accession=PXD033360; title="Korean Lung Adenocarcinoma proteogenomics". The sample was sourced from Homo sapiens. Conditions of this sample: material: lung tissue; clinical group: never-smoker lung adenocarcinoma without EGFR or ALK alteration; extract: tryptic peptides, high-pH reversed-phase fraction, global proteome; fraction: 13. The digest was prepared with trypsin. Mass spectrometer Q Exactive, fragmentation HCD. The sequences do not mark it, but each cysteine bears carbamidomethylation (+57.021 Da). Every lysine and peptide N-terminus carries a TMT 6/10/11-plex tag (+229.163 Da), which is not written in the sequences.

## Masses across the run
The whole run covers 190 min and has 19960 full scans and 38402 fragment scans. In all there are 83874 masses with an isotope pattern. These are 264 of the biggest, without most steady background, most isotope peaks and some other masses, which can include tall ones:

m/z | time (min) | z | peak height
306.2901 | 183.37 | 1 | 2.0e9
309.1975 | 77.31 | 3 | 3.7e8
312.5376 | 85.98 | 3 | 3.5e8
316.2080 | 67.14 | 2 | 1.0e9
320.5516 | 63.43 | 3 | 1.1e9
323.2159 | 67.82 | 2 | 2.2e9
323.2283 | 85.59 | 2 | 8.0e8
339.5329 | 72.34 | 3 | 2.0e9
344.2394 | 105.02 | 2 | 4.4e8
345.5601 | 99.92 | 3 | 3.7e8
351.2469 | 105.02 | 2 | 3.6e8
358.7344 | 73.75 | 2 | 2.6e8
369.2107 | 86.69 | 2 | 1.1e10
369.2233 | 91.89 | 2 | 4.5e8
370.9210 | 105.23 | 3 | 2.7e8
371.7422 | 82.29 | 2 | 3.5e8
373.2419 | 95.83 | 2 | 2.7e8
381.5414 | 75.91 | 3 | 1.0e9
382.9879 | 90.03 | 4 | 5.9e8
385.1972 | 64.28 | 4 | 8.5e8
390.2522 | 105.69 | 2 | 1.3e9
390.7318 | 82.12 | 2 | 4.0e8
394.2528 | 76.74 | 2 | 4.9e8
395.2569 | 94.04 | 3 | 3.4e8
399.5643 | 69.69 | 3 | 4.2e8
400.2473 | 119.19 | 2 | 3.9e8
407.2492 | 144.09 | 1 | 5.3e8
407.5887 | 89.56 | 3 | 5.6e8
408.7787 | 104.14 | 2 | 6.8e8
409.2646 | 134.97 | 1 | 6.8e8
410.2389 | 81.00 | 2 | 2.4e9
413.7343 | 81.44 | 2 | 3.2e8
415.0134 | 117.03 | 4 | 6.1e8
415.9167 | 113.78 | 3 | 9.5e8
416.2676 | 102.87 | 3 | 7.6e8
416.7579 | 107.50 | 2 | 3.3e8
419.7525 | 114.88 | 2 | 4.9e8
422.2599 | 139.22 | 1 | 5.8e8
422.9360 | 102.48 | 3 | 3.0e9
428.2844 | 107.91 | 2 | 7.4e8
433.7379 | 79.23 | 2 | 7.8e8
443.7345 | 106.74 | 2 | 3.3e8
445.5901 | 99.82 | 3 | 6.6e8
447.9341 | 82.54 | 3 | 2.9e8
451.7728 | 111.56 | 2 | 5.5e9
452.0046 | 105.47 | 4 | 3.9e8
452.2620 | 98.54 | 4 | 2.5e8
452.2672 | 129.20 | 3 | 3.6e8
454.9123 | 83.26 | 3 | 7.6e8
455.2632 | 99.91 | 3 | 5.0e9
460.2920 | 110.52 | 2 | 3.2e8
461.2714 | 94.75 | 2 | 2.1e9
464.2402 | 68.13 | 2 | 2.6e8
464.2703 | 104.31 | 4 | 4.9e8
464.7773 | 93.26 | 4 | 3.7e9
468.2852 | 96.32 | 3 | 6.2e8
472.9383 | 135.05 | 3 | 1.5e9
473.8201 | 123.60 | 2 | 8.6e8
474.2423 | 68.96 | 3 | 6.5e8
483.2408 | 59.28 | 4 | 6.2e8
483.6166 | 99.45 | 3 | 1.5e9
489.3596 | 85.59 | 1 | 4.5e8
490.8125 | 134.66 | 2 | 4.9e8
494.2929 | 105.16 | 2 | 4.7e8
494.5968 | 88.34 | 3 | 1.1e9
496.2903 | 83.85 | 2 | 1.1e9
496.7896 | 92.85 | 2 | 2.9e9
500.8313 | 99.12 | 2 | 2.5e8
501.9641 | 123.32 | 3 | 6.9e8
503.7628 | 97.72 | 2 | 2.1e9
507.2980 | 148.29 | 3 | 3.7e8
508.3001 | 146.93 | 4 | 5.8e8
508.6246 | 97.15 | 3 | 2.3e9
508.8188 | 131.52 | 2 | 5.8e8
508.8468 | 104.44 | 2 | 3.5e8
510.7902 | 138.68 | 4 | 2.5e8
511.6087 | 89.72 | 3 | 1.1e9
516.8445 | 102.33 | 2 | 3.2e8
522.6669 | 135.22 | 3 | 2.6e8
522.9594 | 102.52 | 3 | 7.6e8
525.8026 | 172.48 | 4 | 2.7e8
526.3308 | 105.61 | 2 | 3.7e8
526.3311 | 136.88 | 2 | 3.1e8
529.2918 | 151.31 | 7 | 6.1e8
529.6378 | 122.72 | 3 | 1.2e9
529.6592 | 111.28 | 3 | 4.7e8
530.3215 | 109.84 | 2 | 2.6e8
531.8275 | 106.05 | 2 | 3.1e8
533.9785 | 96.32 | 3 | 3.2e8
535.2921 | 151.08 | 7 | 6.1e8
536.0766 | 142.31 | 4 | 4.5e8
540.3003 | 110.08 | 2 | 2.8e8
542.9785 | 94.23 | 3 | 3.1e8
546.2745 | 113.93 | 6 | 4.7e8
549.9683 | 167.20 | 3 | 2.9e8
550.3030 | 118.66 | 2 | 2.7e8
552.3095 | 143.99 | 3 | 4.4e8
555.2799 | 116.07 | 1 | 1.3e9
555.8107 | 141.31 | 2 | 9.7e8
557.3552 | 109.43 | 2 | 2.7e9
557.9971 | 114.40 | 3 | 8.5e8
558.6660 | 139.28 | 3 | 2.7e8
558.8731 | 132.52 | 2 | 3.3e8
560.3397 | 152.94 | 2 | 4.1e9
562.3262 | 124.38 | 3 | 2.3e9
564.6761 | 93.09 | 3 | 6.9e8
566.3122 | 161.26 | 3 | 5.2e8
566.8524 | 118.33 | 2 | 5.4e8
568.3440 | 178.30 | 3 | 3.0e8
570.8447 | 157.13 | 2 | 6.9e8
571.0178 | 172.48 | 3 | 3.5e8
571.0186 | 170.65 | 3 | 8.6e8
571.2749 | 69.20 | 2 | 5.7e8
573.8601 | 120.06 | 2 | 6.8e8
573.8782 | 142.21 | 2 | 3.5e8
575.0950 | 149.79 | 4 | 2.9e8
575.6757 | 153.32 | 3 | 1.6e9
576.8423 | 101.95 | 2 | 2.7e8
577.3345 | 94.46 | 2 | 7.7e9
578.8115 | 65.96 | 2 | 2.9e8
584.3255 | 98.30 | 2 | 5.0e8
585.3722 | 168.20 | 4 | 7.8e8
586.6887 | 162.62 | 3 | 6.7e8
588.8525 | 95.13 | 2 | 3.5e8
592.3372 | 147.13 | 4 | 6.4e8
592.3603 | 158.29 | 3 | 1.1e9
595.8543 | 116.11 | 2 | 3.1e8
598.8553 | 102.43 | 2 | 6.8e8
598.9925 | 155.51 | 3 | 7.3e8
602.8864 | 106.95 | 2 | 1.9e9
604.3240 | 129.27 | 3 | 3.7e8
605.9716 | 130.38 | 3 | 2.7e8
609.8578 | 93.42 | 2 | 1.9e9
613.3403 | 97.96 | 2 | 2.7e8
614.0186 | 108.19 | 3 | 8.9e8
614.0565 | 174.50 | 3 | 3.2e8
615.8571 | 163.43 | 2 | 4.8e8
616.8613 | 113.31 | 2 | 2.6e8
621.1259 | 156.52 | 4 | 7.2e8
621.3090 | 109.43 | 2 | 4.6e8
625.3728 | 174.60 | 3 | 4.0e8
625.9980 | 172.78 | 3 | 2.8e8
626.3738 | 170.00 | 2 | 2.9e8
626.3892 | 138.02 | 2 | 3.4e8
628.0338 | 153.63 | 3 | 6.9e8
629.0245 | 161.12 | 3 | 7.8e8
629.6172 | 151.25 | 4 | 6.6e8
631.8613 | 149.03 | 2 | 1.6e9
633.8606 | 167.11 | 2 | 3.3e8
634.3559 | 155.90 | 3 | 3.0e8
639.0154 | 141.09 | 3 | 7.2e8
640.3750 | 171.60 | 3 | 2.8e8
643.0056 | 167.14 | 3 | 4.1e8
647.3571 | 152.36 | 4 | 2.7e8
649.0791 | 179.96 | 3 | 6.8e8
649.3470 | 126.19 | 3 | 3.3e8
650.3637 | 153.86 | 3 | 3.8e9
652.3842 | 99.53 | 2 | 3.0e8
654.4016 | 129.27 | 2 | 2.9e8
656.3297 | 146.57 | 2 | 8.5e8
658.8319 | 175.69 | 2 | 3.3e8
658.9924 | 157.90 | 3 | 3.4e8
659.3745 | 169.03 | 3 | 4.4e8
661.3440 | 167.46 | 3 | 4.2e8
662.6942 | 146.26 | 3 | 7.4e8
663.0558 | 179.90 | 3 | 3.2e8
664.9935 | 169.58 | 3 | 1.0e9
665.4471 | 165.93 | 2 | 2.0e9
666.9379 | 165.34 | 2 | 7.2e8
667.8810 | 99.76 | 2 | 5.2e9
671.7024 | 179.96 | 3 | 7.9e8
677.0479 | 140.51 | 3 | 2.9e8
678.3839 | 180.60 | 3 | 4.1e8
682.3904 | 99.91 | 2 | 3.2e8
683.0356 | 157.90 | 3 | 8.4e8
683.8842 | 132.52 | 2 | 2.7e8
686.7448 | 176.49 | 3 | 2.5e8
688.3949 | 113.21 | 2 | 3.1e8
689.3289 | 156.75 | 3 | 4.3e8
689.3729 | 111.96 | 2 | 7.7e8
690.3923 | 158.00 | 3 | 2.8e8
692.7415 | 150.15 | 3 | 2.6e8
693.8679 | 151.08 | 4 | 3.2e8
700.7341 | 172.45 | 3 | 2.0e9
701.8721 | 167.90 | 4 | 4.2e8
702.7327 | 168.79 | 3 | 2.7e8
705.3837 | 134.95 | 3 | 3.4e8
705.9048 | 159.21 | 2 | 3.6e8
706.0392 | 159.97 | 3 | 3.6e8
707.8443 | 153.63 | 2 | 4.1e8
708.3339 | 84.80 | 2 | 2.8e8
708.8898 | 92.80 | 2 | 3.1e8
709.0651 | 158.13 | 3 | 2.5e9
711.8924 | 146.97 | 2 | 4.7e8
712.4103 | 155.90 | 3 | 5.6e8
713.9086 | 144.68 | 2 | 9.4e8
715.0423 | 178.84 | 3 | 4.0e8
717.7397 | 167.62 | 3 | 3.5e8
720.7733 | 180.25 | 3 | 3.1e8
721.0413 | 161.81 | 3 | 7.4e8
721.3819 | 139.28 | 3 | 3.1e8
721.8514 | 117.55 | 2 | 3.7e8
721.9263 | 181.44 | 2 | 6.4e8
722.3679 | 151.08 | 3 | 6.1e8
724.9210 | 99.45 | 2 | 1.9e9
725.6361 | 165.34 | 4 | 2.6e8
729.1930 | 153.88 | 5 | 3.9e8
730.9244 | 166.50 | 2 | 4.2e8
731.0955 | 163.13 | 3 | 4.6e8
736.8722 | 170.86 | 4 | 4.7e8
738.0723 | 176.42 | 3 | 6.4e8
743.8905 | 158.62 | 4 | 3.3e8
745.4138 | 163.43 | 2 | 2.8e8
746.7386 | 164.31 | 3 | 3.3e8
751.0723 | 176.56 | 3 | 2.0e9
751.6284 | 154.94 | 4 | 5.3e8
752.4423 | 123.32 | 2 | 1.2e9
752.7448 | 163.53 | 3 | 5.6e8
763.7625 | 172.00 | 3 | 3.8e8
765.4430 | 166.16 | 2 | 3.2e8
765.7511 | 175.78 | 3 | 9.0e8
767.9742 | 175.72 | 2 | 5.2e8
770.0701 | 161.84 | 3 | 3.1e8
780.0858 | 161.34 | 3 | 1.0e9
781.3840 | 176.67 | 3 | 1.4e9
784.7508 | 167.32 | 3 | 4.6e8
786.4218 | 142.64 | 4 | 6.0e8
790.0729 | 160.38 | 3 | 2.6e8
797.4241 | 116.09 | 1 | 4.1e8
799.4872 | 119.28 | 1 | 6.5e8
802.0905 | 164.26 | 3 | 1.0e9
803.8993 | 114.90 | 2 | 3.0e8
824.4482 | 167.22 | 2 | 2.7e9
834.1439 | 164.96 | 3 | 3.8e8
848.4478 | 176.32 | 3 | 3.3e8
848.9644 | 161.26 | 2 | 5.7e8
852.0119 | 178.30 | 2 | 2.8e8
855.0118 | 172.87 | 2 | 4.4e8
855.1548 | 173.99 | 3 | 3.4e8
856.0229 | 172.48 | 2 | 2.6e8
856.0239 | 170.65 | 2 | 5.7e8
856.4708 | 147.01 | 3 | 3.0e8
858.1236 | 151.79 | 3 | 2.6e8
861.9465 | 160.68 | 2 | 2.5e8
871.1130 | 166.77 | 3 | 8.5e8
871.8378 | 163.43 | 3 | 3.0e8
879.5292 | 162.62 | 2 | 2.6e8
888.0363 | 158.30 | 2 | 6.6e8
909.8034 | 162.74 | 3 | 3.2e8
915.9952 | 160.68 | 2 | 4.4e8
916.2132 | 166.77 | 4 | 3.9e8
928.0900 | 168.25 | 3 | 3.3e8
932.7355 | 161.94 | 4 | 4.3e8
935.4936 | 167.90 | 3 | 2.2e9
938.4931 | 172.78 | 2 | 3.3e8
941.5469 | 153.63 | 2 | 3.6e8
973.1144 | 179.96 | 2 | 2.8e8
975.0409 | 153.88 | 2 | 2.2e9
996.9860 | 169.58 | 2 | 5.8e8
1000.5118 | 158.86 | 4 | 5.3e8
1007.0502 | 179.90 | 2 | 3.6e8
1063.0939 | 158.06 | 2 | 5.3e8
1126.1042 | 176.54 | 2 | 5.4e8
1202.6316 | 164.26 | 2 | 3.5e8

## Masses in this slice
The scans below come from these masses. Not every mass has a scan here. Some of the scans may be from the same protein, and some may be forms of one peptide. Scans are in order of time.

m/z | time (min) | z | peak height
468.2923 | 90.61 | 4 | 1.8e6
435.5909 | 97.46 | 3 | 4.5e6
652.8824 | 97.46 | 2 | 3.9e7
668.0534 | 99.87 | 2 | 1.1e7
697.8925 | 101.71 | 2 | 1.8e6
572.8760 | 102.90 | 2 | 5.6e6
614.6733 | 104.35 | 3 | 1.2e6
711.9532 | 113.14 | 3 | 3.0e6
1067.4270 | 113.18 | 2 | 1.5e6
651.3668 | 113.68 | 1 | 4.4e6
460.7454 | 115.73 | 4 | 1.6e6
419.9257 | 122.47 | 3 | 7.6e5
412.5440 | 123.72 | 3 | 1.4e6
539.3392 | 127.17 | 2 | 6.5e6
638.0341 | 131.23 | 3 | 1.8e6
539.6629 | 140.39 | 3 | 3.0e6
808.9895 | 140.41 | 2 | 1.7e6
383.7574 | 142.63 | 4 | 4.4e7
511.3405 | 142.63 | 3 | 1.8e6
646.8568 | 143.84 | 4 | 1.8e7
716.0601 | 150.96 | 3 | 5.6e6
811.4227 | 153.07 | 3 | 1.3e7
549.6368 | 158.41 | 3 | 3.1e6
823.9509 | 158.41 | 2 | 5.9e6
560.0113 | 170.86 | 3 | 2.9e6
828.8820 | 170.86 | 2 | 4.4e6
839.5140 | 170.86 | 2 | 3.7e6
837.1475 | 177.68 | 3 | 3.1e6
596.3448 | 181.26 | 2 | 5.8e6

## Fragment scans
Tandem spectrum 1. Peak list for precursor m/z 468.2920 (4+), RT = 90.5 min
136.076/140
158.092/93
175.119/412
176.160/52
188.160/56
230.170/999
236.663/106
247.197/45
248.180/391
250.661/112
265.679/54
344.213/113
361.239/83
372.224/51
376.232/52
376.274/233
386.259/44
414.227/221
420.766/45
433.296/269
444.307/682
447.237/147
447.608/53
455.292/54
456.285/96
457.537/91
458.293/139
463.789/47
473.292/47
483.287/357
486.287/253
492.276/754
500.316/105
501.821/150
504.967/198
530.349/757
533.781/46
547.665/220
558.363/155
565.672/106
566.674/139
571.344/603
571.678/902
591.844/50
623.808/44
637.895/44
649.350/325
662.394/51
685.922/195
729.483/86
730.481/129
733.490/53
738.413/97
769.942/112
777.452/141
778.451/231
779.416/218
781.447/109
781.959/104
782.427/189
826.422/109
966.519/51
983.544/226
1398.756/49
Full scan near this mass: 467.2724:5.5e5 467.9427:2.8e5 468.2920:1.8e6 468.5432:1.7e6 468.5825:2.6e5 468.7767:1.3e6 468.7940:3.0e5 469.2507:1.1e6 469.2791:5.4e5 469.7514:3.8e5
Likeliest peptide: NRPGTLDKPGK (99%)
Source protein: Sickle tail protein homolog (KIAA1217, Q5T5P2)
Labelled peaks:
| m/z | ion |
|---|---|
| 230.170 | cleaved tag |
| 250.661 | b2++ |
| 265.679 | y3++ |
| 344.213 | b1 |
| 376.274 | y1 |
| 433.296 | y2 |
| 444.307 | y4++ |
| 447.608 | b8+++ |
| 463.789 | prec-H2O++++ |
| 483.287 | b2-NH3 |
| 492.276 | b7++ |
| 500.316 | b2 |
| 501.821 | y5++ |
| 530.349 | y3 |
| 558.363 | y6++ |
| 662.394 | b8-NH3++ |
| 685.922 | y9++ |
| 738.413 | b5-NH3 |
| 966.519 | b7-NH3 |
| 983.544 | b7 |

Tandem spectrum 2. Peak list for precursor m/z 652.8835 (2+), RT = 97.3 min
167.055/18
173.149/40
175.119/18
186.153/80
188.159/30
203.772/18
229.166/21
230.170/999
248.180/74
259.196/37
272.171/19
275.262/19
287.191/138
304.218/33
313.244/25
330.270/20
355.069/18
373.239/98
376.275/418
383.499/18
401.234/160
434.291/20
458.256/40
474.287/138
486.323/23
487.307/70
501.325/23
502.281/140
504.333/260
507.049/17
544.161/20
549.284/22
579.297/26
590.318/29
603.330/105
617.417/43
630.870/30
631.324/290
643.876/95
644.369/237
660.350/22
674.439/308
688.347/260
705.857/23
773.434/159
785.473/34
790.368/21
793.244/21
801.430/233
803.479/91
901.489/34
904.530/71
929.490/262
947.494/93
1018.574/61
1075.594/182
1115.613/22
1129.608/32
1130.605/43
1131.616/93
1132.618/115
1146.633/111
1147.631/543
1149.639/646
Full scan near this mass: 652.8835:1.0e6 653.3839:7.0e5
Likeliest peptide: GNTEGLQK (99%)
Source protein: Apolipoprotein A-IV (APOA4, P06727)
Labelled peaks:
| m/z | ion |
|---|---|
| 230.170 | cleaved tag |
| 259.196 | a1 |
| 287.191 | b1 |
| 373.239 | a2 |
| 376.275 | y1 |
| 401.234 | b2 |
| 474.287 | a3 |
| 486.323 | y2-H2O |
| 487.307 | y2-NH3 |
| 502.281 | b3 |
| 504.333 | y2 |
| 603.330 | a4 |
| 617.417 | y3 |
| 631.324 | b4 |
| 643.876 | prec-H2O++ |
| 644.369 | prec-NH3++ |
| 660.350 | a5 |
| 674.439 | y4 |
| 688.347 | b5 |
| 773.434 | a6 |
| 785.473 | y5-H2O |
| 801.430 | b6 |
| 803.479 | y5 |
| 901.489 | a7 |
| 904.530 | y6 |
| 929.490 | b7 |
| 1018.574 | y7 |

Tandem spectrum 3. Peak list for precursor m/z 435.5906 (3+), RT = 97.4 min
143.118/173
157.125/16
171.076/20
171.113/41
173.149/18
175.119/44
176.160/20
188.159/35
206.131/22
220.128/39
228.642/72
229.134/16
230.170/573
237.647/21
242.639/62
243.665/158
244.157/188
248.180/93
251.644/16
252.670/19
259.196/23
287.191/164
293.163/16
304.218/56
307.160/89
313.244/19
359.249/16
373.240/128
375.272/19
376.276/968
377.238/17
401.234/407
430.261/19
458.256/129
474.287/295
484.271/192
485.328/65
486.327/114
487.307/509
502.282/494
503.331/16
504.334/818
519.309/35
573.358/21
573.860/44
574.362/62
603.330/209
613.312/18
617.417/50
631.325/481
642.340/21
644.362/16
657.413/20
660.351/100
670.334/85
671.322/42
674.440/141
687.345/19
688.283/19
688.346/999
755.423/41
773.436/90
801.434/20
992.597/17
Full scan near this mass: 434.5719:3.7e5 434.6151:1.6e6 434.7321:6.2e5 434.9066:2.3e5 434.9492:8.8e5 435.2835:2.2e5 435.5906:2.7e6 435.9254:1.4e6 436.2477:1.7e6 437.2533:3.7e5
The same neutral mass as scan 2, at another charge and at about the same time. Shared peaks include that scan's b3, b4, b5, b6, y1, y2, y3 and y4.
Likeliest peptide: GNTEGLQK (99%)
Source protein: Apolipoprotein A-IV (APOA4, P06727)
Labelled peaks:
| m/z | ion |
|---|---|
| 143.118 | GL-CO internal |
| 171.113 | GL internal |
| 230.170 | cleaved tag |
| 244.157 | y2-NH3++ |
| 252.670 | y2++ |
| 259.196 | a1 |
| 287.191 | b1 |
| 359.249 | y1-NH3 |
| 373.240 | a2 |
| 376.276 | y1 |
| 401.234 | b2 |
| 474.287 | a3 |
| 484.271 | b3-H2O |
| 486.327 | y2-H2O |
| 487.307 | y2-NH3 |
| 502.282 | b3 |
| 504.334 | y2 |
| 603.330 | a4 |
| 613.312 | b4-H2O |
| 617.417 | y3 |
| 631.325 | b4 |
| 657.413 | y4-NH3 |
| 660.351 | a5 |
| 670.334 | b5-H2O |
| 671.322 | b5-NH3 |
| 674.440 | y4 |
| 688.346 | b5 |
| 773.436 | a6 |
| 801.434 | b6 |

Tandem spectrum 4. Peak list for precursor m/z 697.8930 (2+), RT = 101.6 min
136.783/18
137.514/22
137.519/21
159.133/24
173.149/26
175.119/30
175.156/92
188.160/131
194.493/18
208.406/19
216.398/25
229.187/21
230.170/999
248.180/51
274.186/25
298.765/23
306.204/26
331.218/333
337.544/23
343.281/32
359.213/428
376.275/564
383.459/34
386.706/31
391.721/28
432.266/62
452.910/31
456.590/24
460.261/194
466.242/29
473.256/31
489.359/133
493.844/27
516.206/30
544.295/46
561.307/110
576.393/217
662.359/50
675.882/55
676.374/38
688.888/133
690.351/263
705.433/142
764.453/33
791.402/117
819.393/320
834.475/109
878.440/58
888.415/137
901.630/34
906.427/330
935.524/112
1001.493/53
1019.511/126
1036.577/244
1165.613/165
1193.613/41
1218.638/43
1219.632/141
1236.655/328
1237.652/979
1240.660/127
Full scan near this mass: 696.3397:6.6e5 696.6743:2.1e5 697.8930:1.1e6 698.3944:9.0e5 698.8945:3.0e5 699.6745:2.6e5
Likeliest peptide: ETTEESIK (99%)
Source protein: Guanine deaminase (GDA, Q9Y2T3)
Labelled peaks:
| m/z | ion |
|---|---|
| 230.170 | cleaved tag |
| 331.218 | a1 |
| 359.213 | b1 |
| 376.275 | y1 |
| 432.266 | a2 |
| 460.261 | b2 |
| 489.359 | y2 |
| 561.307 | b3 |
| 576.393 | y3 |
| 662.359 | a4 |
| 688.888 | prec-H2O++ |
| 690.351 | b4 |
| 705.433 | y4 |
| 791.402 | a5 |
| 819.393 | b5 |
| 834.475 | y5 |
| 888.415 | b6-H2O |
| 906.427 | b6 |
| 935.524 | y6 |
| 1001.493 | b7-H2O |
| 1019.511 | b7 |
| 1036.577 | y7 |

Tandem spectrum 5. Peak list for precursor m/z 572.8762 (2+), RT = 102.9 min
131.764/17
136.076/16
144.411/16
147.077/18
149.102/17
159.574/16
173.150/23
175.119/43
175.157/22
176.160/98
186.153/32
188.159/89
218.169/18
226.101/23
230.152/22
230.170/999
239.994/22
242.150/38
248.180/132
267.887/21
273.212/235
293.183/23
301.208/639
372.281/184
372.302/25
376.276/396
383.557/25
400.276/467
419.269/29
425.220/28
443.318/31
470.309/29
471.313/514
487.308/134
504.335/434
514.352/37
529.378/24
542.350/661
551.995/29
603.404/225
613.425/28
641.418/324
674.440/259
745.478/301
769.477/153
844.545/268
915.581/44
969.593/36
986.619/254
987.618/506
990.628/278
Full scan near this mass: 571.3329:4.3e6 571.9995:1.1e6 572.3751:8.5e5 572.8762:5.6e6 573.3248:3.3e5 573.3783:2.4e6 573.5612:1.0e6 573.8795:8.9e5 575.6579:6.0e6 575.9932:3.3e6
Likeliest peptide: AVAAVQK (99%)
Source protein: ATP-dependent RNA helicase DHX58 (DHX58, Q96C10) (or a close relative)
Labelled peaks:
| m/z | ion |
|---|---|
| 230.170 | cleaved tag |
| 242.150 | VAA internal |
| 273.212 | a1 |
| 301.208 | b1 |
| 372.281 | a2 |
| 376.276 | y1 |
| 400.276 | b2 |
| 443.318 | a3 |
| 471.313 | b3 |
| 487.308 | y2-NH3 |
| 504.335 | y2 |
| 514.352 | a4 |
| 542.350 | b4 |
| 603.404 | y3 |
| 613.425 | a5 |
| 641.418 | b5 |
| 674.440 | y4 |
| 745.478 | y5 |
| 769.477 | b6 |
| 844.545 | y6 |

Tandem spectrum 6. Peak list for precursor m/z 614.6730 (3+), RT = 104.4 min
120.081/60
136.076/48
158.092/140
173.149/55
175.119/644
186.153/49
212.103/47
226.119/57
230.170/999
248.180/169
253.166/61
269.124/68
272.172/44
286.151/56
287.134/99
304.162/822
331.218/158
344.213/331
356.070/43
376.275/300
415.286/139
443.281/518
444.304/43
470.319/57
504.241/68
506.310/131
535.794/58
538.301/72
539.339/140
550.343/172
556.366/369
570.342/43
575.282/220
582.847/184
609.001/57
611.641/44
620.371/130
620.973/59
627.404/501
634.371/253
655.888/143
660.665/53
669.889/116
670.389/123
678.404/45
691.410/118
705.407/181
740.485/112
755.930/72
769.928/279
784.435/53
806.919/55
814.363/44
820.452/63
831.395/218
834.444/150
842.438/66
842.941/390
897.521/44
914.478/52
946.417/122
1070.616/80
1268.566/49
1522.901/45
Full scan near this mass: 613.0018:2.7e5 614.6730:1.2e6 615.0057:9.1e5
Likeliest peptide: NVIALRDQQAAEER (99%)
Source protein: Thromboxane-A synthase (TBXAS1, P24557)
Labelled peaks:
| m/z | ion |
|---|---|
| 158.092 | y1-NH3 |
| 175.119 | y1 |
| 230.170 | cleaved tag |
| 286.151 | y2-H2O |
| 287.134 | y2-NH3 |
| 304.162 | y2 |
| 344.213 | b1 |
| 415.286 | a2 |
| 443.281 | b2 |
| 504.241 | y4 |
| 506.310 | b7++ |
| 539.339 | b3-NH3 |
| 556.366 | b3 |
| 570.342 | b8++ |
| 575.282 | y5 |
| 609.001 | prec-NH3+++ |
| 627.404 | b4 |
| 634.371 | b9++ |
| 669.889 | b10++ |
| 670.389 | b10++ 13C |
| 705.407 | b11++ |
| 740.485 | b5 |
| 769.928 | b12++ |
| 814.363 | y7-NH3 |
| 831.395 | y7 |
| 834.444 | b13++ |
| 946.417 | y8 |

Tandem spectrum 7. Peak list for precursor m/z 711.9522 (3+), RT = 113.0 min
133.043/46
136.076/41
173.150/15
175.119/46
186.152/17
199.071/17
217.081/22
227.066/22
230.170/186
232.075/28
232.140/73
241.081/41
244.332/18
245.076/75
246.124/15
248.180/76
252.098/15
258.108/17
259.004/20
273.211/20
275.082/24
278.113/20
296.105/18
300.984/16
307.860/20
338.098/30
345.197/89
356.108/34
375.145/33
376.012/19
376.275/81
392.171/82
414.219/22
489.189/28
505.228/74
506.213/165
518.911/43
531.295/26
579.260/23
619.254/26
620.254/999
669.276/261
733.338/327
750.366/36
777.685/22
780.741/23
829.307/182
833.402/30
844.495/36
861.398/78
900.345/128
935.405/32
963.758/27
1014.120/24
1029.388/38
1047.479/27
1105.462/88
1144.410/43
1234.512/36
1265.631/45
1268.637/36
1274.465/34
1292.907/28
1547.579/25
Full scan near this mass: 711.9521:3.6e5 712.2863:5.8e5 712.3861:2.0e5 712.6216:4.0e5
Likeliest peptide: DCDLQEDEACYNCGR (99%)
Source protein: Isoform 4 of CCHC-type zinc finger nucleic acid binding protein (CNBP, P62633-4)
Labelled peaks:
| m/z | ion |
|---|---|
| 133.043 | imm. C(cam) |
| 136.076 | imm. Y |
| 175.119 | y1 |
| 217.081 | ED-CO internal |
| 227.066 | ED-H2O internal |
| 230.170 | cleaved tag |
| 232.075 | AC internal |
| 232.140 | y2 |
| 245.076 | ED internal |
| 258.108 | QE internal |
| 275.082 | NC internal |
| 278.113 | YN internal |
| 345.197 | b1 |
| 375.145 | y3-NH3 |
| 392.171 | y3 |
| 489.189 | y4-NH3 |
| 505.228 | b2 |
| 506.213 | y4 |
| 620.254 | b3 |
| 669.276 | y5 |
| 733.338 | b4 |
| 829.307 | y6 |
| 833.402 | a5 |
| 861.398 | b5 |
| 900.345 | y7 |
| 1029.388 | y8 |
| 1105.462 | b7 |
| 1144.410 | y9 |
| 1234.512 | b8 |

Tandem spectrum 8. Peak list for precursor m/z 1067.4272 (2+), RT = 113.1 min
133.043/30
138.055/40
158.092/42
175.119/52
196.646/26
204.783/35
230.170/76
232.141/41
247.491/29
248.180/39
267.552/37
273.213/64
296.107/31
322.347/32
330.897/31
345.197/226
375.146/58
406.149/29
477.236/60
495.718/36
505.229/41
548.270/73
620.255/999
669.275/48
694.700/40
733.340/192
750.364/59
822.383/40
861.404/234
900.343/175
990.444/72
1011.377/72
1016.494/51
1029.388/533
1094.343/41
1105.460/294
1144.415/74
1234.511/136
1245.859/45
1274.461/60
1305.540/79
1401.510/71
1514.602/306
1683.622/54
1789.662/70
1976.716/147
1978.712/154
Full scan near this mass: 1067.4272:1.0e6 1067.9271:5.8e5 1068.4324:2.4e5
Same neutral mass as scan 7, in a different charge state and at about the same time. Recurring here: that scan's b7, b8, y1, y2, y5, y7, y8 and y9.
Likeliest peptide: DCDLQEDEACYNCGR (99%)
Source protein: Isoform 4 of CCHC-type zinc finger nucleic acid binding protein (CNBP, P62633-4)
Labelled peaks:
| m/z | ion |
|---|---|
| 133.043 | imm. C(cam) |
| 158.092 | y1-NH3 |
| 175.119 | y1 |
| 230.170 | cleaved tag |
| 232.141 | y2 |
| 345.197 | b1 |
| 375.146 | y3-NH3 |
| 477.236 | a2 |
| 505.229 | b2 |
| 620.255 | b3 |
| 669.275 | y5 |
| 733.340 | b4 |
| 861.404 | b5 |
| 900.343 | y7 |
| 990.444 | b6 |
| 1011.377 | y8-H2O |
| 1029.388 | y8 |
| 1105.460 | b7 |
| 1144.415 | y9 |
| 1234.511 | b8 |
| 1305.540 | b9 |
| 1401.510 | y11 |
| 1514.602 | y12 |
| 1789.662 | y14 |

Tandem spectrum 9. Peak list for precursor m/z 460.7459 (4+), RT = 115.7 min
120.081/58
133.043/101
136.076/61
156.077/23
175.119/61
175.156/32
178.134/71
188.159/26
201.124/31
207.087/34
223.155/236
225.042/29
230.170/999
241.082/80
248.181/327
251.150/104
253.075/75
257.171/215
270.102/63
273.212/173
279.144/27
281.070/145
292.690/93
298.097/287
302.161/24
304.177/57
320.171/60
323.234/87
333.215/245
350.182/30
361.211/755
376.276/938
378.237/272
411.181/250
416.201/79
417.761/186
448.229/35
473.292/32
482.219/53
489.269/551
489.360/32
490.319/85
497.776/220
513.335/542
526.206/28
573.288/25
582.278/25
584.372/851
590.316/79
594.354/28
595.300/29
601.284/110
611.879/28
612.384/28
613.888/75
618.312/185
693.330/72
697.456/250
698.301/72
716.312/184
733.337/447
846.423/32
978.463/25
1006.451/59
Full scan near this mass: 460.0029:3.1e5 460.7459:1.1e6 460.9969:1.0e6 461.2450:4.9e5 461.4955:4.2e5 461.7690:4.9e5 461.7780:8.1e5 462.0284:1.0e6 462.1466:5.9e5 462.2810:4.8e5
Likeliest peptide: MQEDLCHIAHK (99%)
Source protein: Oxysterol-binding protein-related protein 3 (OSBPL3, Q9H4L5)
Labelled peaks:
| m/z | ion |
|---|---|
| 133.043 | imm. C(cam) |
| 223.155 | HI-CO internal |
| 230.170 | cleaved tag |
| 251.150 | HI internal |
| 257.171 | y2++ |
| 270.102 | CH-CO internal |
| 292.690 | y3++ |
| 298.097 | CH internal |
| 333.215 | a1 |
| 361.211 | b1 |
| 376.276 | y1 |
| 411.181 | LCH internal |
| 417.761 | y5++ |
| 482.219 | CHIA internal |
| 489.269 | b2 |
| 497.776 | y6++ |
| 513.335 | y2 |
| 526.206 | DLCH internal |
| 584.372 | y3 |
| 590.316 | a3 |
| 601.284 | b3-NH3 |
| 618.312 | b3 |
| 697.456 | y4 |
| 716.312 | b4-NH3 |
| 733.337 | b4 |
| 846.423 | b5 |
| 978.463 | a6 |
| 1006.451 | b6 |

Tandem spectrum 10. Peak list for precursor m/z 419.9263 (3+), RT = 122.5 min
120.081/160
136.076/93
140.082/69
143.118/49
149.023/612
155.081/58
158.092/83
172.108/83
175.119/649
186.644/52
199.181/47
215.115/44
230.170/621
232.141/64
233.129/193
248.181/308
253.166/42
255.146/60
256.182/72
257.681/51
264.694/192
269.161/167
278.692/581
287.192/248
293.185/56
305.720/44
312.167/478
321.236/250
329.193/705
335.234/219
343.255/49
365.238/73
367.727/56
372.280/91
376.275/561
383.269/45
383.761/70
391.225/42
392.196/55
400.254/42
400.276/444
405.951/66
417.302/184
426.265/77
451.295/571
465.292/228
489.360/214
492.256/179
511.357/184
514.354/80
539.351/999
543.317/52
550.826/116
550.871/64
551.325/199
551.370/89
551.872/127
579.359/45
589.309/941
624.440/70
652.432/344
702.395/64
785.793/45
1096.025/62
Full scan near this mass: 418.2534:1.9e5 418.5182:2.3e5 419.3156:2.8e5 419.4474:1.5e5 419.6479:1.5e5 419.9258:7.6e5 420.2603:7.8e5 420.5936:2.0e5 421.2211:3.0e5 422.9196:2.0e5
Likeliest peptide: GIRIPYPGR (99%)
Source protein: Chromobox protein homolog 8 (CBX8, Q9HC52)
Labelled peaks:
| m/z | ion |
|---|---|
| 136.076 | imm. Y |
| 155.081 | PG internal |
| 158.092 | y1-NH3 |
| 175.119 | y1 |
| 215.115 | y2-NH3 |
| 230.170 | cleaved tag |
| 232.141 | y2 |
| 278.692 | b3++ |
| 287.192 | b1 |
| 312.167 | y3-NH3 |
| 329.193 | y3 |
| 335.234 | b4++ |
| 372.280 | a2 |
| 383.761 | b5++ |
| 400.276 | b2 |
| 465.292 | b6++ |
| 492.256 | y4 |
| 539.351 | b3-NH3 |
| 589.309 | y5 |
| 652.432 | b4-NH3 |
| 702.395 | y6 |

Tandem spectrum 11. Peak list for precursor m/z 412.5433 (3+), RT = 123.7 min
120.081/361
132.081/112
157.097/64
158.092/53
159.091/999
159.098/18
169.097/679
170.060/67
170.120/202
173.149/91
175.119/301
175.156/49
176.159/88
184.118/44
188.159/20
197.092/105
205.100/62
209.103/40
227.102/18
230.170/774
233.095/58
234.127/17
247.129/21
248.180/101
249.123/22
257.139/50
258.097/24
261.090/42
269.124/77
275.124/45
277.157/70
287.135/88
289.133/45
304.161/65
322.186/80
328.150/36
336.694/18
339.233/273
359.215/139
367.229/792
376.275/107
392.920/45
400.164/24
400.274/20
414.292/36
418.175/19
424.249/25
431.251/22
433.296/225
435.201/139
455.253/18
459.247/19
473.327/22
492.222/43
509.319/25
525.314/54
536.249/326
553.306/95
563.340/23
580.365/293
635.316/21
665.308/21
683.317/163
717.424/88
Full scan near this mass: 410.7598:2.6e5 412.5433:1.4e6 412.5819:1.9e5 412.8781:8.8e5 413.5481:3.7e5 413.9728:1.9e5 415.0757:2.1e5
Likeliest peptide: HWFTMER (99%)
Source protein: V-type proton ATPase subunit S1 (ATP6AP1, Q15904)
Labelled peaks:
| m/z | ion |
|---|---|
| 120.081 | imm. F |
| 158.092 | y1-NH3 |
| 159.091 | imm. W |
| 175.119 | y1 |
| 184.118 | b1++ |
| 205.100 | TM-CO internal |
| 230.170 | cleaved tag |
| 233.095 | TM internal |
| 249.123 | FT internal |
| 261.090 | ME internal |
| 277.157 | b2++ |
| 287.135 | y2-NH3 |
| 304.161 | y2 |
| 339.233 | a1 |
| 367.229 | b1 |
| 418.175 | y3-NH3 |
| 435.201 | y3 |
| 525.314 | a2 |
| 536.249 | y4 |
| 553.306 | b2 |
| 665.308 | y5-H2O |
| 683.317 | y5 |

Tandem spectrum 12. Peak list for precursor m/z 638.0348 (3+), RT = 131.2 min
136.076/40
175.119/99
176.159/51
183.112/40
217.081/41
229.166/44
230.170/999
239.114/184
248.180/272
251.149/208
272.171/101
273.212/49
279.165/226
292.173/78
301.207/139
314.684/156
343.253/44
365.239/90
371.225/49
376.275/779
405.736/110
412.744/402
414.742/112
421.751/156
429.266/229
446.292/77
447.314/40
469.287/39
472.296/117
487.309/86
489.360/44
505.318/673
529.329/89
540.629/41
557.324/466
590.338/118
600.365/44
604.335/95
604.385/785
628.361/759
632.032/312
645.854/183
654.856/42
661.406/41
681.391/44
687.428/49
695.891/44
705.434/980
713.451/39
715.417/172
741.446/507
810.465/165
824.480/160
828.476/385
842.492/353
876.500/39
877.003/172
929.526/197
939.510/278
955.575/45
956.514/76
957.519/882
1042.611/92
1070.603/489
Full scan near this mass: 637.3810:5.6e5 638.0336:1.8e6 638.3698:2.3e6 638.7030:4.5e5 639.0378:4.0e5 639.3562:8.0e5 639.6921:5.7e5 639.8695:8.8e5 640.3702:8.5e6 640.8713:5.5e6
Likeliest peptide: AQQALSELHTVEK (99%)
Source protein: E3 ubiquitin-protein ligase UBR4 (UBR4, Q5T4S7)
Labelled peaks:
| m/z | ion |
|---|---|
| 217.081 | SE internal |
| 230.170 | cleaved tag |
| 239.114 | HT internal |
| 251.149 | LH internal |
| 273.212 | a1 |
| 301.207 | b1 |
| 376.275 | y1 |
| 412.744 | y5-H2O++ |
| 421.751 | y5++ |
| 429.266 | b2 |
| 469.287 | y6-H2O++ |
| 487.309 | y2-H2O |
| 505.318 | y2 |
| 529.329 | a3 |
| 557.324 | b3 |
| 600.365 | a4 |
| 604.335 | b9++ |
| 604.385 | y3 |
| 628.361 | b4 |
| 632.032 | prec-H2O+++ |
| 645.854 | b10-H2O++ |
| 654.856 | b10++ |
| 687.428 | y4-H2O |
| 705.434 | y4 |
| 713.451 | a5 |
| 741.446 | b5 |
| 810.465 | b6-H2O |
| 824.480 | y5-H2O |
| 828.476 | b6 |
| 842.492 | y5 |
| 929.526 | a7 |
| 939.510 | b7-H2O |
| 955.575 | y6 |
| 957.519 | b7 |
| 1042.611 | a8 |
| 1070.603 | b8 |

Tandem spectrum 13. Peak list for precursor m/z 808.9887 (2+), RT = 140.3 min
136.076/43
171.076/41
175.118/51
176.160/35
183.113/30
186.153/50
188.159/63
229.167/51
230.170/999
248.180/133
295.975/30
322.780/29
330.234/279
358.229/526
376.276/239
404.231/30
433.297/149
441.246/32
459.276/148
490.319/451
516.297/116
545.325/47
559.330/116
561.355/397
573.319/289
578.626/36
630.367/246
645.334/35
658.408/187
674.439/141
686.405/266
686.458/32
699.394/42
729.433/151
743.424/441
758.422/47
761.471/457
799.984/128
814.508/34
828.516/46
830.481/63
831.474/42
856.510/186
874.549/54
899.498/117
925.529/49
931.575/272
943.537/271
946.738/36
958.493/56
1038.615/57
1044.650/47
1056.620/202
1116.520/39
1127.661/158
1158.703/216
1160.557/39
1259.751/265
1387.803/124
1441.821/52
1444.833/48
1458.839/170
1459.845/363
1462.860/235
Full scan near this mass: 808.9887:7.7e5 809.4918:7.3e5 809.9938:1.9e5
Likeliest peptide: QTGGLGISIAGGK (99%)
Source protein: Protein scribble homolog (SCRIB, Q14160)
Labelled peaks:
| m/z | ion |
|---|---|
| 230.170 | cleaved tag |
| 330.234 | a1 |
| 358.229 | b1 |
| 376.276 | y1 |
| 433.297 | y2 |
| 459.276 | b2 |
| 490.319 | y3 |
| 516.297 | b3 |
| 545.325 | a4 |
| 561.355 | y4 |
| 573.319 | b4 |
| 658.408 | a5 |
| 674.439 | y5 |
| 686.405 | b5 |
| 743.424 | b6 |
| 761.471 | y6 |
| 799.984 | prec-H2O++ |
| 828.516 | a7 |
| 856.510 | b7 |
| 874.549 | y7 |
| 925.529 | b8-H2O |
| 931.575 | y8 |
| 943.537 | b8 |
| 1038.615 | b9-H2O |
| 1056.620 | b9 |
| 1127.661 | b10 |
| 1158.703 | y11 |
| 1259.751 | y12 |

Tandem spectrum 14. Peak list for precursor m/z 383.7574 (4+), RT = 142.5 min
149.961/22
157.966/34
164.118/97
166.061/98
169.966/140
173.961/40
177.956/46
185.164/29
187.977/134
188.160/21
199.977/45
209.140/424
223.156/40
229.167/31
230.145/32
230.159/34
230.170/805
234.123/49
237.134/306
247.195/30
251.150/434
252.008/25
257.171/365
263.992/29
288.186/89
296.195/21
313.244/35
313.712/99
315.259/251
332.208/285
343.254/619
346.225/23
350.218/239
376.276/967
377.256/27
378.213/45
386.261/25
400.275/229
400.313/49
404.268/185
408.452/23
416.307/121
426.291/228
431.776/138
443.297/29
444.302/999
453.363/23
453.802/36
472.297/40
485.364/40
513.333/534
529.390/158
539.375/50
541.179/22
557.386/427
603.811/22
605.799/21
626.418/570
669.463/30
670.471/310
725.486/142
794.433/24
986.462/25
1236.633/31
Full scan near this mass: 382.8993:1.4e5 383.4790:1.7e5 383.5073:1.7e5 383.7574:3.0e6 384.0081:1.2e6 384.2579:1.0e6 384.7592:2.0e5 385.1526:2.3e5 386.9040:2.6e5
Likeliest peptide: LTLLHVLHK (99%)
Source protein: Thromboxane-A synthase (TBXAS1, P24557)
Labelled peaks:
| m/z | ion |
|---|---|
| 209.140 | HV-CO internal |
| 223.156 | LH-CO internal |
| 230.170 | cleaved tag |
| 237.134 | HV internal |
| 251.150 | LH internal |
| 257.171 | y2++ |
| 288.186 | y5+++ |
| 313.712 | y3++ |
| 315.259 | a1 |
| 343.254 | b1 |
| 350.218 | LHV internal |
| 376.276 | y1 |
| 404.268 | b5++ |
| 416.307 | a2 |
| 426.291 | b2-H2O |
| 431.776 | y5++ |
| 444.302 | b2 |
| 453.802 | b6++ |
| 513.333 | y2 |
| 529.390 | a3 |
| 539.375 | b3-H2O |
| 557.386 | b3 |
| 626.418 | y3 |
| 670.471 | b4 |
| 725.486 | y4 |

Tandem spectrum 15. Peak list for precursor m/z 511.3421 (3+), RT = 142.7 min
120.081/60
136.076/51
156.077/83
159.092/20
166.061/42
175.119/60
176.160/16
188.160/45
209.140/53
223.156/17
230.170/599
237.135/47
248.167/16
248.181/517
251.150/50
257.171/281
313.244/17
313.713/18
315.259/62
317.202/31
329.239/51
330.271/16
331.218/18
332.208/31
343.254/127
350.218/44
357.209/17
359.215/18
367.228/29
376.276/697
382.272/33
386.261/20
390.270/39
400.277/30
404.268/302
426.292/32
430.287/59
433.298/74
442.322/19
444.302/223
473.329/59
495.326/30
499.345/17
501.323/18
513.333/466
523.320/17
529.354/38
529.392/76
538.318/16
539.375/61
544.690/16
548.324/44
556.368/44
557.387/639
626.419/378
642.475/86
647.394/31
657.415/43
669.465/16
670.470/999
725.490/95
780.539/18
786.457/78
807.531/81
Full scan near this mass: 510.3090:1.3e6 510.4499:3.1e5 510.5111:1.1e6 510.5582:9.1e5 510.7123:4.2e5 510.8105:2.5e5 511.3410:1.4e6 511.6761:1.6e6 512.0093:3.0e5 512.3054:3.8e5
The same neutral mass as scan 14, in a different charge state and at about the same time. Shared peaks include scan 14's b4, b5++, y1, y2, y2++, y3, y3++ and y4.
Likeliest peptide: LTLLHVLHK (99%)
Source protein: Thromboxane-A synthase (TBXAS1, P24557)
Labelled peaks:
| m/z | ion |
|---|---|
| 209.140 | HV-CO internal |
| 223.156 | LH-CO internal |
| 230.170 | cleaved tag |
| 237.135 | HV internal |
| 251.150 | LH internal |
| 257.171 | y2++ |
| 313.713 | y3++ |
| 315.259 | a1 |
| 343.254 | b1 |
| 350.218 | LHV internal |
| 376.276 | y1 |
| 404.268 | b5++ |
| 426.292 | b2-H2O |
| 444.302 | b2 |
| 495.326 | y2-H2O |
| 513.333 | y2 |
| 529.392 | a3 |
| 539.375 | b3-H2O |
| 557.387 | b3 |
| 626.419 | y3 |
| 642.475 | a4 |
| 670.470 | b4 |
| 725.490 | y4 |
| 807.531 | b5 |

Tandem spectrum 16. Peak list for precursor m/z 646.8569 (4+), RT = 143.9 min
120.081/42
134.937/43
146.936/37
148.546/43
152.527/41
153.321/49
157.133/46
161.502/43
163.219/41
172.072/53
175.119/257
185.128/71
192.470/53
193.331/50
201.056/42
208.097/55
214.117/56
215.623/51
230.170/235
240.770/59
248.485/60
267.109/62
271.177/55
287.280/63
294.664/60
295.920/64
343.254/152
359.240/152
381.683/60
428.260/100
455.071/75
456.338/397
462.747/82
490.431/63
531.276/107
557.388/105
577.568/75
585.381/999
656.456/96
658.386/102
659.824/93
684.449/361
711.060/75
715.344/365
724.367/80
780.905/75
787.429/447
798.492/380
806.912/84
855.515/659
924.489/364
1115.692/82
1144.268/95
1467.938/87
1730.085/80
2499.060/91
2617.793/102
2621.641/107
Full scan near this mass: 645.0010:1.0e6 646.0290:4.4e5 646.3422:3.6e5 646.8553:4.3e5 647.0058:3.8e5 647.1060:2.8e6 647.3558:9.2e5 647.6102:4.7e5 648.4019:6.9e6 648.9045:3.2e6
Likeliest peptide: LLEVNGVALQGAEHHEAVEALR (99%)
Source protein: Protein scribble homolog (SCRIB, Q14160)
Labelled peaks:
| m/z | ion |
|---|---|
| 157.133 | AL-CO internal |
| 172.072 | NG internal |
| 175.119 | y1 |
| 185.128 | AL internal |
| 214.117 | VN internal |
| 230.170 | cleaved tag |
| 267.109 | EH internal |
| 271.177 | y2-NH3 |
| 343.254 | b1 |
| 359.240 | y3 |
| 456.338 | b2 |
| 462.747 | y8++ |
| 531.276 | y9++ |
| 557.388 | a3 |
| 585.381 | b3 |
| 656.456 | a4 |
| 658.386 | y6 |
| 659.824 | y12++ |
| 684.449 | b4 |
| 715.344 | y13-NH3++ |
| 787.429 | y7 |
| 798.492 | b5 |
| 806.912 | y15-H2O++ |
| 855.515 | b6 |
| 924.489 | y8 |

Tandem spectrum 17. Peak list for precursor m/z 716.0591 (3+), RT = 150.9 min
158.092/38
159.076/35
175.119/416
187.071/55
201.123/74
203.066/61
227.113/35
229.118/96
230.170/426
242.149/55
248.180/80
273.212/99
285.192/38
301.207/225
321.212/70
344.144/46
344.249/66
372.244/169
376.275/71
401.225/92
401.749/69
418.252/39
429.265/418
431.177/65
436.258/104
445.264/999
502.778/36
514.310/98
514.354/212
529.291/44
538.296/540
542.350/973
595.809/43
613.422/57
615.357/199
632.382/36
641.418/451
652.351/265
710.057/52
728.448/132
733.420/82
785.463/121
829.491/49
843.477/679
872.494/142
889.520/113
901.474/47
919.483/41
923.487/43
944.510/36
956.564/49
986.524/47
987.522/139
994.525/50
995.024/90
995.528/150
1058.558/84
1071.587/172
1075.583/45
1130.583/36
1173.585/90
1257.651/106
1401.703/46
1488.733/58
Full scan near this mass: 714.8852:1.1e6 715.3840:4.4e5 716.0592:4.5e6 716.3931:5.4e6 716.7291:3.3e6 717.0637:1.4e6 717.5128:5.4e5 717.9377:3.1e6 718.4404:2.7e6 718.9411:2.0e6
Likeliest peptide: AAGLVSDLDADSGLTLSRR (99%)
Source protein: Threonine--tRNA ligase, mitochondrial (TARS2, Q9BW92)
Labelled peaks:
| m/z | ion |
|---|---|
| 158.092 | y1-NH3 |
| 159.076 | DA-CO internal |
| 175.119 | y1 |
| 187.071 | DA internal |
| 201.123 | LS internal |
| 203.066 | SD internal |
| 229.118 | DL internal |
| 230.170 | cleaved tag |
| 242.149 | AGL internal |
| 273.212 | a1 |
| 301.207 | b1 |
| 344.144 | DLD internal |
| 344.249 | a2 |
| 372.244 | b2 |
| 401.225 | y3-NH3 |
| 401.749 | y7++ |
| 418.252 | y3 |
| 429.265 | b3 |
| 431.177 | SDLD internal |
| 436.258 | y8-H2O++ |
| 445.264 | y8++ |
| 502.778 | y9++ |
| 514.310 | y4-NH3 |
| 514.354 | a4 |
| 529.291 | y10-H2O++ |
| 538.296 | y10++ |
| 542.350 | b4 |
| 595.809 | y11++ |
| 613.422 | a5 |
| 615.357 | y5-NH3 |
| 632.382 | y5 |
| 641.418 | b5 |
| 652.351 | y12++ |
| 710.057 | prec-H2O+++ |
| 728.448 | b6 |
| 785.463 | y7-NH3 |
| 843.477 | b7 |
| 872.494 | y8-NH3 |
| 889.520 | y8 |
| 923.487 | y18++ |
| 956.564 | b8 |
| 986.524 | b18++ |
| 987.522 | y9-NH3 |
| 1058.558 | y10-NH3 |
| 1071.587 | b9 |
| 1075.583 | y10 |
| 1173.585 | y11-NH3 |
| 1257.651 | b11 |
| 1401.703 | b13 |
| 1488.733 | y14-NH3 |

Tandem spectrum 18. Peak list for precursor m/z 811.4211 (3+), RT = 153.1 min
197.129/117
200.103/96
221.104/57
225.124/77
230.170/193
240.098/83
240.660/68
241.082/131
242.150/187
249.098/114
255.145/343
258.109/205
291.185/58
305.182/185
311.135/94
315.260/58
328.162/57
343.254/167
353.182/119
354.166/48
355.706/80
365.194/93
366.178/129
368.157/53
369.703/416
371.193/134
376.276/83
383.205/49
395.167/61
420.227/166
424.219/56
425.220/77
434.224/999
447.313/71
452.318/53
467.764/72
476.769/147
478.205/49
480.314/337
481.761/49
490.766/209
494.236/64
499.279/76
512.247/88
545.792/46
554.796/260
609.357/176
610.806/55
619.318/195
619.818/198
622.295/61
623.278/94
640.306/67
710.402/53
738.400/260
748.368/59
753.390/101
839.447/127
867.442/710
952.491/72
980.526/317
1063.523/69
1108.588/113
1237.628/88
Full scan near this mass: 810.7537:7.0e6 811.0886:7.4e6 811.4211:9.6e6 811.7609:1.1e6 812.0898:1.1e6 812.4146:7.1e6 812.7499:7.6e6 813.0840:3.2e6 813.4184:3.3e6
Likeliest peptide: FSLSCSETLM[Oxidation]GELGN[Deamidated]IAK (20%) or FSLSCSETLM[Oxidation]GELGNIAK as its M+1 isotope (5%)
Source protein: Guanine deaminase (GDA, Q9Y2T3), if the peptide is right
Labelled peaks under the best match:
| m/z | ion |
|---|---|
| 230.170 | cleaved tag |
| 376.276 | y1 |
| 447.313 | y2 |

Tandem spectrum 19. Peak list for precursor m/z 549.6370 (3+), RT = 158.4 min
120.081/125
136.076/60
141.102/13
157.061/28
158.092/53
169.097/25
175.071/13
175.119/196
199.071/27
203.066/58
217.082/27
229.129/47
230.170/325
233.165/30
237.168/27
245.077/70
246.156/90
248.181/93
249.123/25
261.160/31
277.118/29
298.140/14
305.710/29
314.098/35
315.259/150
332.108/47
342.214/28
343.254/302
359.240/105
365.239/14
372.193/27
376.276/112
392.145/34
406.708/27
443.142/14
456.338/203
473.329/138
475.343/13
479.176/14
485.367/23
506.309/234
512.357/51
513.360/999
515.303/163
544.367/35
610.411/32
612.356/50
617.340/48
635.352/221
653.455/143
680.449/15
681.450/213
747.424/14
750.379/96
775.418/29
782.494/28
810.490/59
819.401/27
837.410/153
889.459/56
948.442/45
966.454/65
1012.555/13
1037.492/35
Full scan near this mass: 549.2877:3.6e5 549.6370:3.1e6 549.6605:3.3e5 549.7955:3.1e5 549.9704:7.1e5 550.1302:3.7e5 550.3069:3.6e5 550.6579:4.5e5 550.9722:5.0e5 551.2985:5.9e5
Likeliest peptide: ILGPAESDEFLAR (99%)
Source protein: E3 ubiquitin-protein ligase UBR4 (UBR4, Q5T4S7)
Labelled peaks:
| m/z | ion |
|---|---|
| 120.081 | imm. F |
| 141.102 | PA-CO internal |
| 158.092 | y1-NH3 |
| 169.097 | PA internal |
| 175.071 | SD-CO internal |
| 175.119 | y1 |
| 199.071 | ES-H2O internal |
| 203.066 | SD internal |
| 217.082 | ES internal |
| 229.129 | y2-NH3 |
| 230.170 | cleaved tag |
| 233.165 | FL-CO internal |
| 245.077 | DE internal |
| 246.156 | y2 |
| 249.123 | EF-CO internal |
| 261.160 | FL internal |
| 277.118 | EF internal |
| 298.140 | PAE internal |
| 314.098 | ESD-H2O internal |
| 315.259 | a1 |
| 332.108 | ESD internal |
| 342.214 | y3-NH3 |
| 343.254 | b1 |
| 359.240 | y3 |
| 392.145 | DEF internal |
| 456.338 | b2 |
| 479.176 | SDEF internal |
| 485.367 | a3 |
| 506.309 | y4 |
| 513.360 | b3 |
| 610.411 | b4 |
| 617.340 | y5-H2O |
| 635.352 | y5 |
| 653.455 | a5 |
| 681.450 | b5 |
| 750.379 | y6 |
| 782.494 | a6 |
| 810.490 | b6 |
| 819.401 | y7-H2O |
| 837.410 | y7 |
| 948.442 | y8-H2O |
| 966.454 | y8 |
| 1012.555 | b8 |
| 1037.492 | y9 |

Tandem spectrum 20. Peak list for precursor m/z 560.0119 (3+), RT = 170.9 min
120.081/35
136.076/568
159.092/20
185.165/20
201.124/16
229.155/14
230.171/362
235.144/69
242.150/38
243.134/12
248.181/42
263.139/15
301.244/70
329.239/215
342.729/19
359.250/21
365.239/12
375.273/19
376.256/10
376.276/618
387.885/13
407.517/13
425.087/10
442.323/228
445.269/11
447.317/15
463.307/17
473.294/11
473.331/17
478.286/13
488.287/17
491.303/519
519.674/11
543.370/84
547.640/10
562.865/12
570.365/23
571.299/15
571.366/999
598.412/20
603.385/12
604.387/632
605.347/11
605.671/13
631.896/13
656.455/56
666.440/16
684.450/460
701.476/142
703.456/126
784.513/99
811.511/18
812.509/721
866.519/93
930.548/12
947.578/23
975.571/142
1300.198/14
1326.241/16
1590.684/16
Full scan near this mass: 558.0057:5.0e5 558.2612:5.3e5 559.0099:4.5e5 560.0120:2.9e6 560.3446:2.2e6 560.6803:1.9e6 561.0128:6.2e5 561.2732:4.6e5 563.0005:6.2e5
Likeliest peptide: VLELQYVLDK (99%)
Source protein: Caprin-1 (CAPRIN1, Q14444)
Labelled peaks:
| m/z | ion |
|---|---|
| 136.076 | imm. Y |
| 230.171 | cleaved tag |
| 235.144 | YV-CO internal |
| 242.150 | LQ internal |
| 243.134 | LE internal |
| 263.139 | YV internal |
| 301.244 | a1 |
| 329.239 | b1 |
| 359.250 | y1-NH3 |
| 376.276 | y1 |
| 442.323 | b2 |
| 473.294 | y2-H2O |
| 491.303 | y2 |
| 543.370 | a3 |
| 571.366 | b3 |
| 604.387 | y3 |
| 656.455 | a4 |
| 666.440 | b4-H2O |
| 684.450 | b4 |
| 703.456 | y4 |
| 784.513 | a5 |
| 812.509 | b5 |
| 866.519 | y5 |
| 947.578 | a6 |
| 975.571 | b6 |

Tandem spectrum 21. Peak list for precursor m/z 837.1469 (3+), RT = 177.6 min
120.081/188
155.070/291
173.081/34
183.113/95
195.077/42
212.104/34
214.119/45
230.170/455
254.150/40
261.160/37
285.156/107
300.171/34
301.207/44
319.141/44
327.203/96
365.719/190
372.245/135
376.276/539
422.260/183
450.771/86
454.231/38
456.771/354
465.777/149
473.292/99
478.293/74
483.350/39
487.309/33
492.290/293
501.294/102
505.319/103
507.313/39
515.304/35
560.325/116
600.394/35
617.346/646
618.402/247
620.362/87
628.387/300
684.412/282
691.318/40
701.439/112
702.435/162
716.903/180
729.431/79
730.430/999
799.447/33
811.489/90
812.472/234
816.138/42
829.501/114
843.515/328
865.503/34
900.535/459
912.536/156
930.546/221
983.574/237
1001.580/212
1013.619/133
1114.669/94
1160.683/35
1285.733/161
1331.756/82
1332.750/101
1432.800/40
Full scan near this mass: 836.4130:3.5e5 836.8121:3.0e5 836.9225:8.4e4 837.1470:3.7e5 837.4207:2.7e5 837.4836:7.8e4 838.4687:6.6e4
Likeliest peptide: AATSGILSALGNFLAQM[Oxidation]IEK (90%)
Source protein: Peroxisomal membrane protein 2 (PXMP2, Q9NR77)
Labelled peaks:
| m/z | ion |
|---|---|
| 120.081 | imm. F |
| 230.170 | cleaved tag |
| 261.160 | FL internal |
| 285.156 | LGN internal |
| 301.207 | b1 |
| 319.141 | GNF internal |
| 372.245 | b2 |
| 376.276 | y1 |
| 473.292 | b3 |
| 487.309 | y2-H2O |
| 505.319 | y2 |
| 560.325 | b4 |
| 600.394 | y3-H2O |
| 617.346 | b5 |
| 618.402 | y3 |
| 701.439 | y4-CH4SO |
| 702.435 | a6 |
| 730.430 | b6 |
| 829.501 | y5-CH4SO |
| 843.515 | b7 |
| 900.535 | y6-CH4SO |
| 912.536 | b8-H2O |
| 930.546 | b8 |
| 983.574 | b9-H2O |
| 1001.580 | b9 |
| 1013.619 | y7-CH4SO |
| 1114.669 | b10 |
| 1160.683 | y8-CH4SO |
| 1285.733 | b12 |
| 1331.756 | y10-CH4SO |
| 1332.750 | y10-CH4SO 13C |
| 1432.800 | b13 |

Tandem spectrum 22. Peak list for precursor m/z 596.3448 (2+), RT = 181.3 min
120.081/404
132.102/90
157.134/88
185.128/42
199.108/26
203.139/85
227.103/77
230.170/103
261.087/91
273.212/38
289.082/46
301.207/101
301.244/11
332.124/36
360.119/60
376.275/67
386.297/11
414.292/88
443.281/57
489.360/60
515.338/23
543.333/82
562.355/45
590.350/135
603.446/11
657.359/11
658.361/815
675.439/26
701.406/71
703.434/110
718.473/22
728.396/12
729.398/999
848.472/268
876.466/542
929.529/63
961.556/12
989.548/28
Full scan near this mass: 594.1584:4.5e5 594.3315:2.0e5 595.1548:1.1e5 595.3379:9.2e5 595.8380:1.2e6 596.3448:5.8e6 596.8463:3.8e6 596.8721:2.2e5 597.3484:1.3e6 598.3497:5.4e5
Likeliest peptide: ALEDAFLAI (99%)
Source protein: Protein phosphatase 1G (PPM1G, O15355)
Labelled peaks:
| m/z | ion |
|---|---|
| 120.081 | imm. F |
| 132.102 | y1 |
| 185.128 | y2-H2O |
| 203.139 | y2 |
| 230.170 | cleaved tag |
| 273.212 | a1 |
| 301.207 | b1 |
| 386.297 | a2 |
| 414.292 | b2 |
| 515.338 | a3 |
| 543.333 | b3 |
| 658.361 | b4 |
| 701.406 | a5 |
| 729.398 | b5 |
| 848.472 | a6 |
| 876.466 | b6 |
| 961.556 | a7 |
| 989.548 | b7 |

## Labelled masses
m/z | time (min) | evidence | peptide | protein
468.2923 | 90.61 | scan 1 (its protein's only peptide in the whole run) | NRPGTLDKPGK | KIAA1217 (rests on one peptide)
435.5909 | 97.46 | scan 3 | GNTEGLQK | APOA4
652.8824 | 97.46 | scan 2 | GNTEGLQK | APOA4
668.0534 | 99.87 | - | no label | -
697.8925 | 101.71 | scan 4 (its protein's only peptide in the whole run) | ETTEESIK | GDA (rests on one peptide)
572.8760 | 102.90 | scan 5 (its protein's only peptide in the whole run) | AVAAVQK | DHX58 (or a close relative) (rests on one peptide)
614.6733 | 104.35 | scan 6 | NVIALRDQQAAEER | TBXAS1
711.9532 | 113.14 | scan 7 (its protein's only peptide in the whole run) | DCDLQEDEACYNCGR | CNBP (rests on one peptide)
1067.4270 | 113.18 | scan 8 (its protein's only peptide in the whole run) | DCDLQEDEACYNCGR | CNBP (rests on one peptide)
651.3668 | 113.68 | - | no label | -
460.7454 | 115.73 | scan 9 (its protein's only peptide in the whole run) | MQEDLCHIAHK | OSBPL3 (rests on one peptide)
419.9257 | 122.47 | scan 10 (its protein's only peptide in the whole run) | GIRIPYPGR | CBX8 (rests on one peptide)
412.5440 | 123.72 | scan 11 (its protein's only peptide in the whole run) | HWFTMER | ATP6AP1 (rests on one peptide)
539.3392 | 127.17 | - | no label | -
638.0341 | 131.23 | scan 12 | AQQALSELHTVEK | UBR4
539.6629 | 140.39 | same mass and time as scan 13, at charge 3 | QTGGLGISIAGGK | SCRIB
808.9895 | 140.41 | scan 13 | QTGGLGISIAGGK | SCRIB
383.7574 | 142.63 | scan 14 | LTLLHVLHK | TBXAS1
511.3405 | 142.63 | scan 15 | LTLLHVLHK | TBXAS1
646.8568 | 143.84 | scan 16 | LLEVNGVALQGAEHHEAVEALR | SCRIB
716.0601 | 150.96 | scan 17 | AAGLVSDLDADSGLTLSRR | TARS2
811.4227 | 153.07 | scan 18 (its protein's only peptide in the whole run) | FSLSCSETLM[Oxidation]GELGN[Deamidated]IAK (only a guess) | GDA, if the peptide is right (rests on one peptide)
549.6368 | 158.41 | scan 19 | ILGPAESDEFLAR | UBR4
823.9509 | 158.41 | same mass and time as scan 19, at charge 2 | ILGPAESDEFLAR | UBR4
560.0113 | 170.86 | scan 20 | VLELQYVLDK | CAPRIN1
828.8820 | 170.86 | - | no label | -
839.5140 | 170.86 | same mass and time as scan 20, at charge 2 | VLELQYVLDK | CAPRIN1
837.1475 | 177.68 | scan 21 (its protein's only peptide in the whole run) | AATSGILSALGNFLAQM[Oxidation]IEK | PXMP2 (rests on one peptide)
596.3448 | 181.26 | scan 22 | ALEDAFLAI | PPM1G

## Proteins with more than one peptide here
- Scans 6, 14 and 15: 2 peptides of Thromboxane-A synthase (TBXAS1, P24557). These scans cover residues 261-274 and 491-499 of its 533 residues.
- Scans 12 and 19: 2 peptides of E3 ubiquitin-protein ligase UBR4 (UBR4, Q5T4S7). These scans cover residues 1337-1349 and 1838-1850 of its 5183 residues.
- Scans 13 and 16: 2 peptides of Protein scribble homolog (SCRIB, Q14160). These scans cover residues 734-746 and 780-801 of its 1655 residues.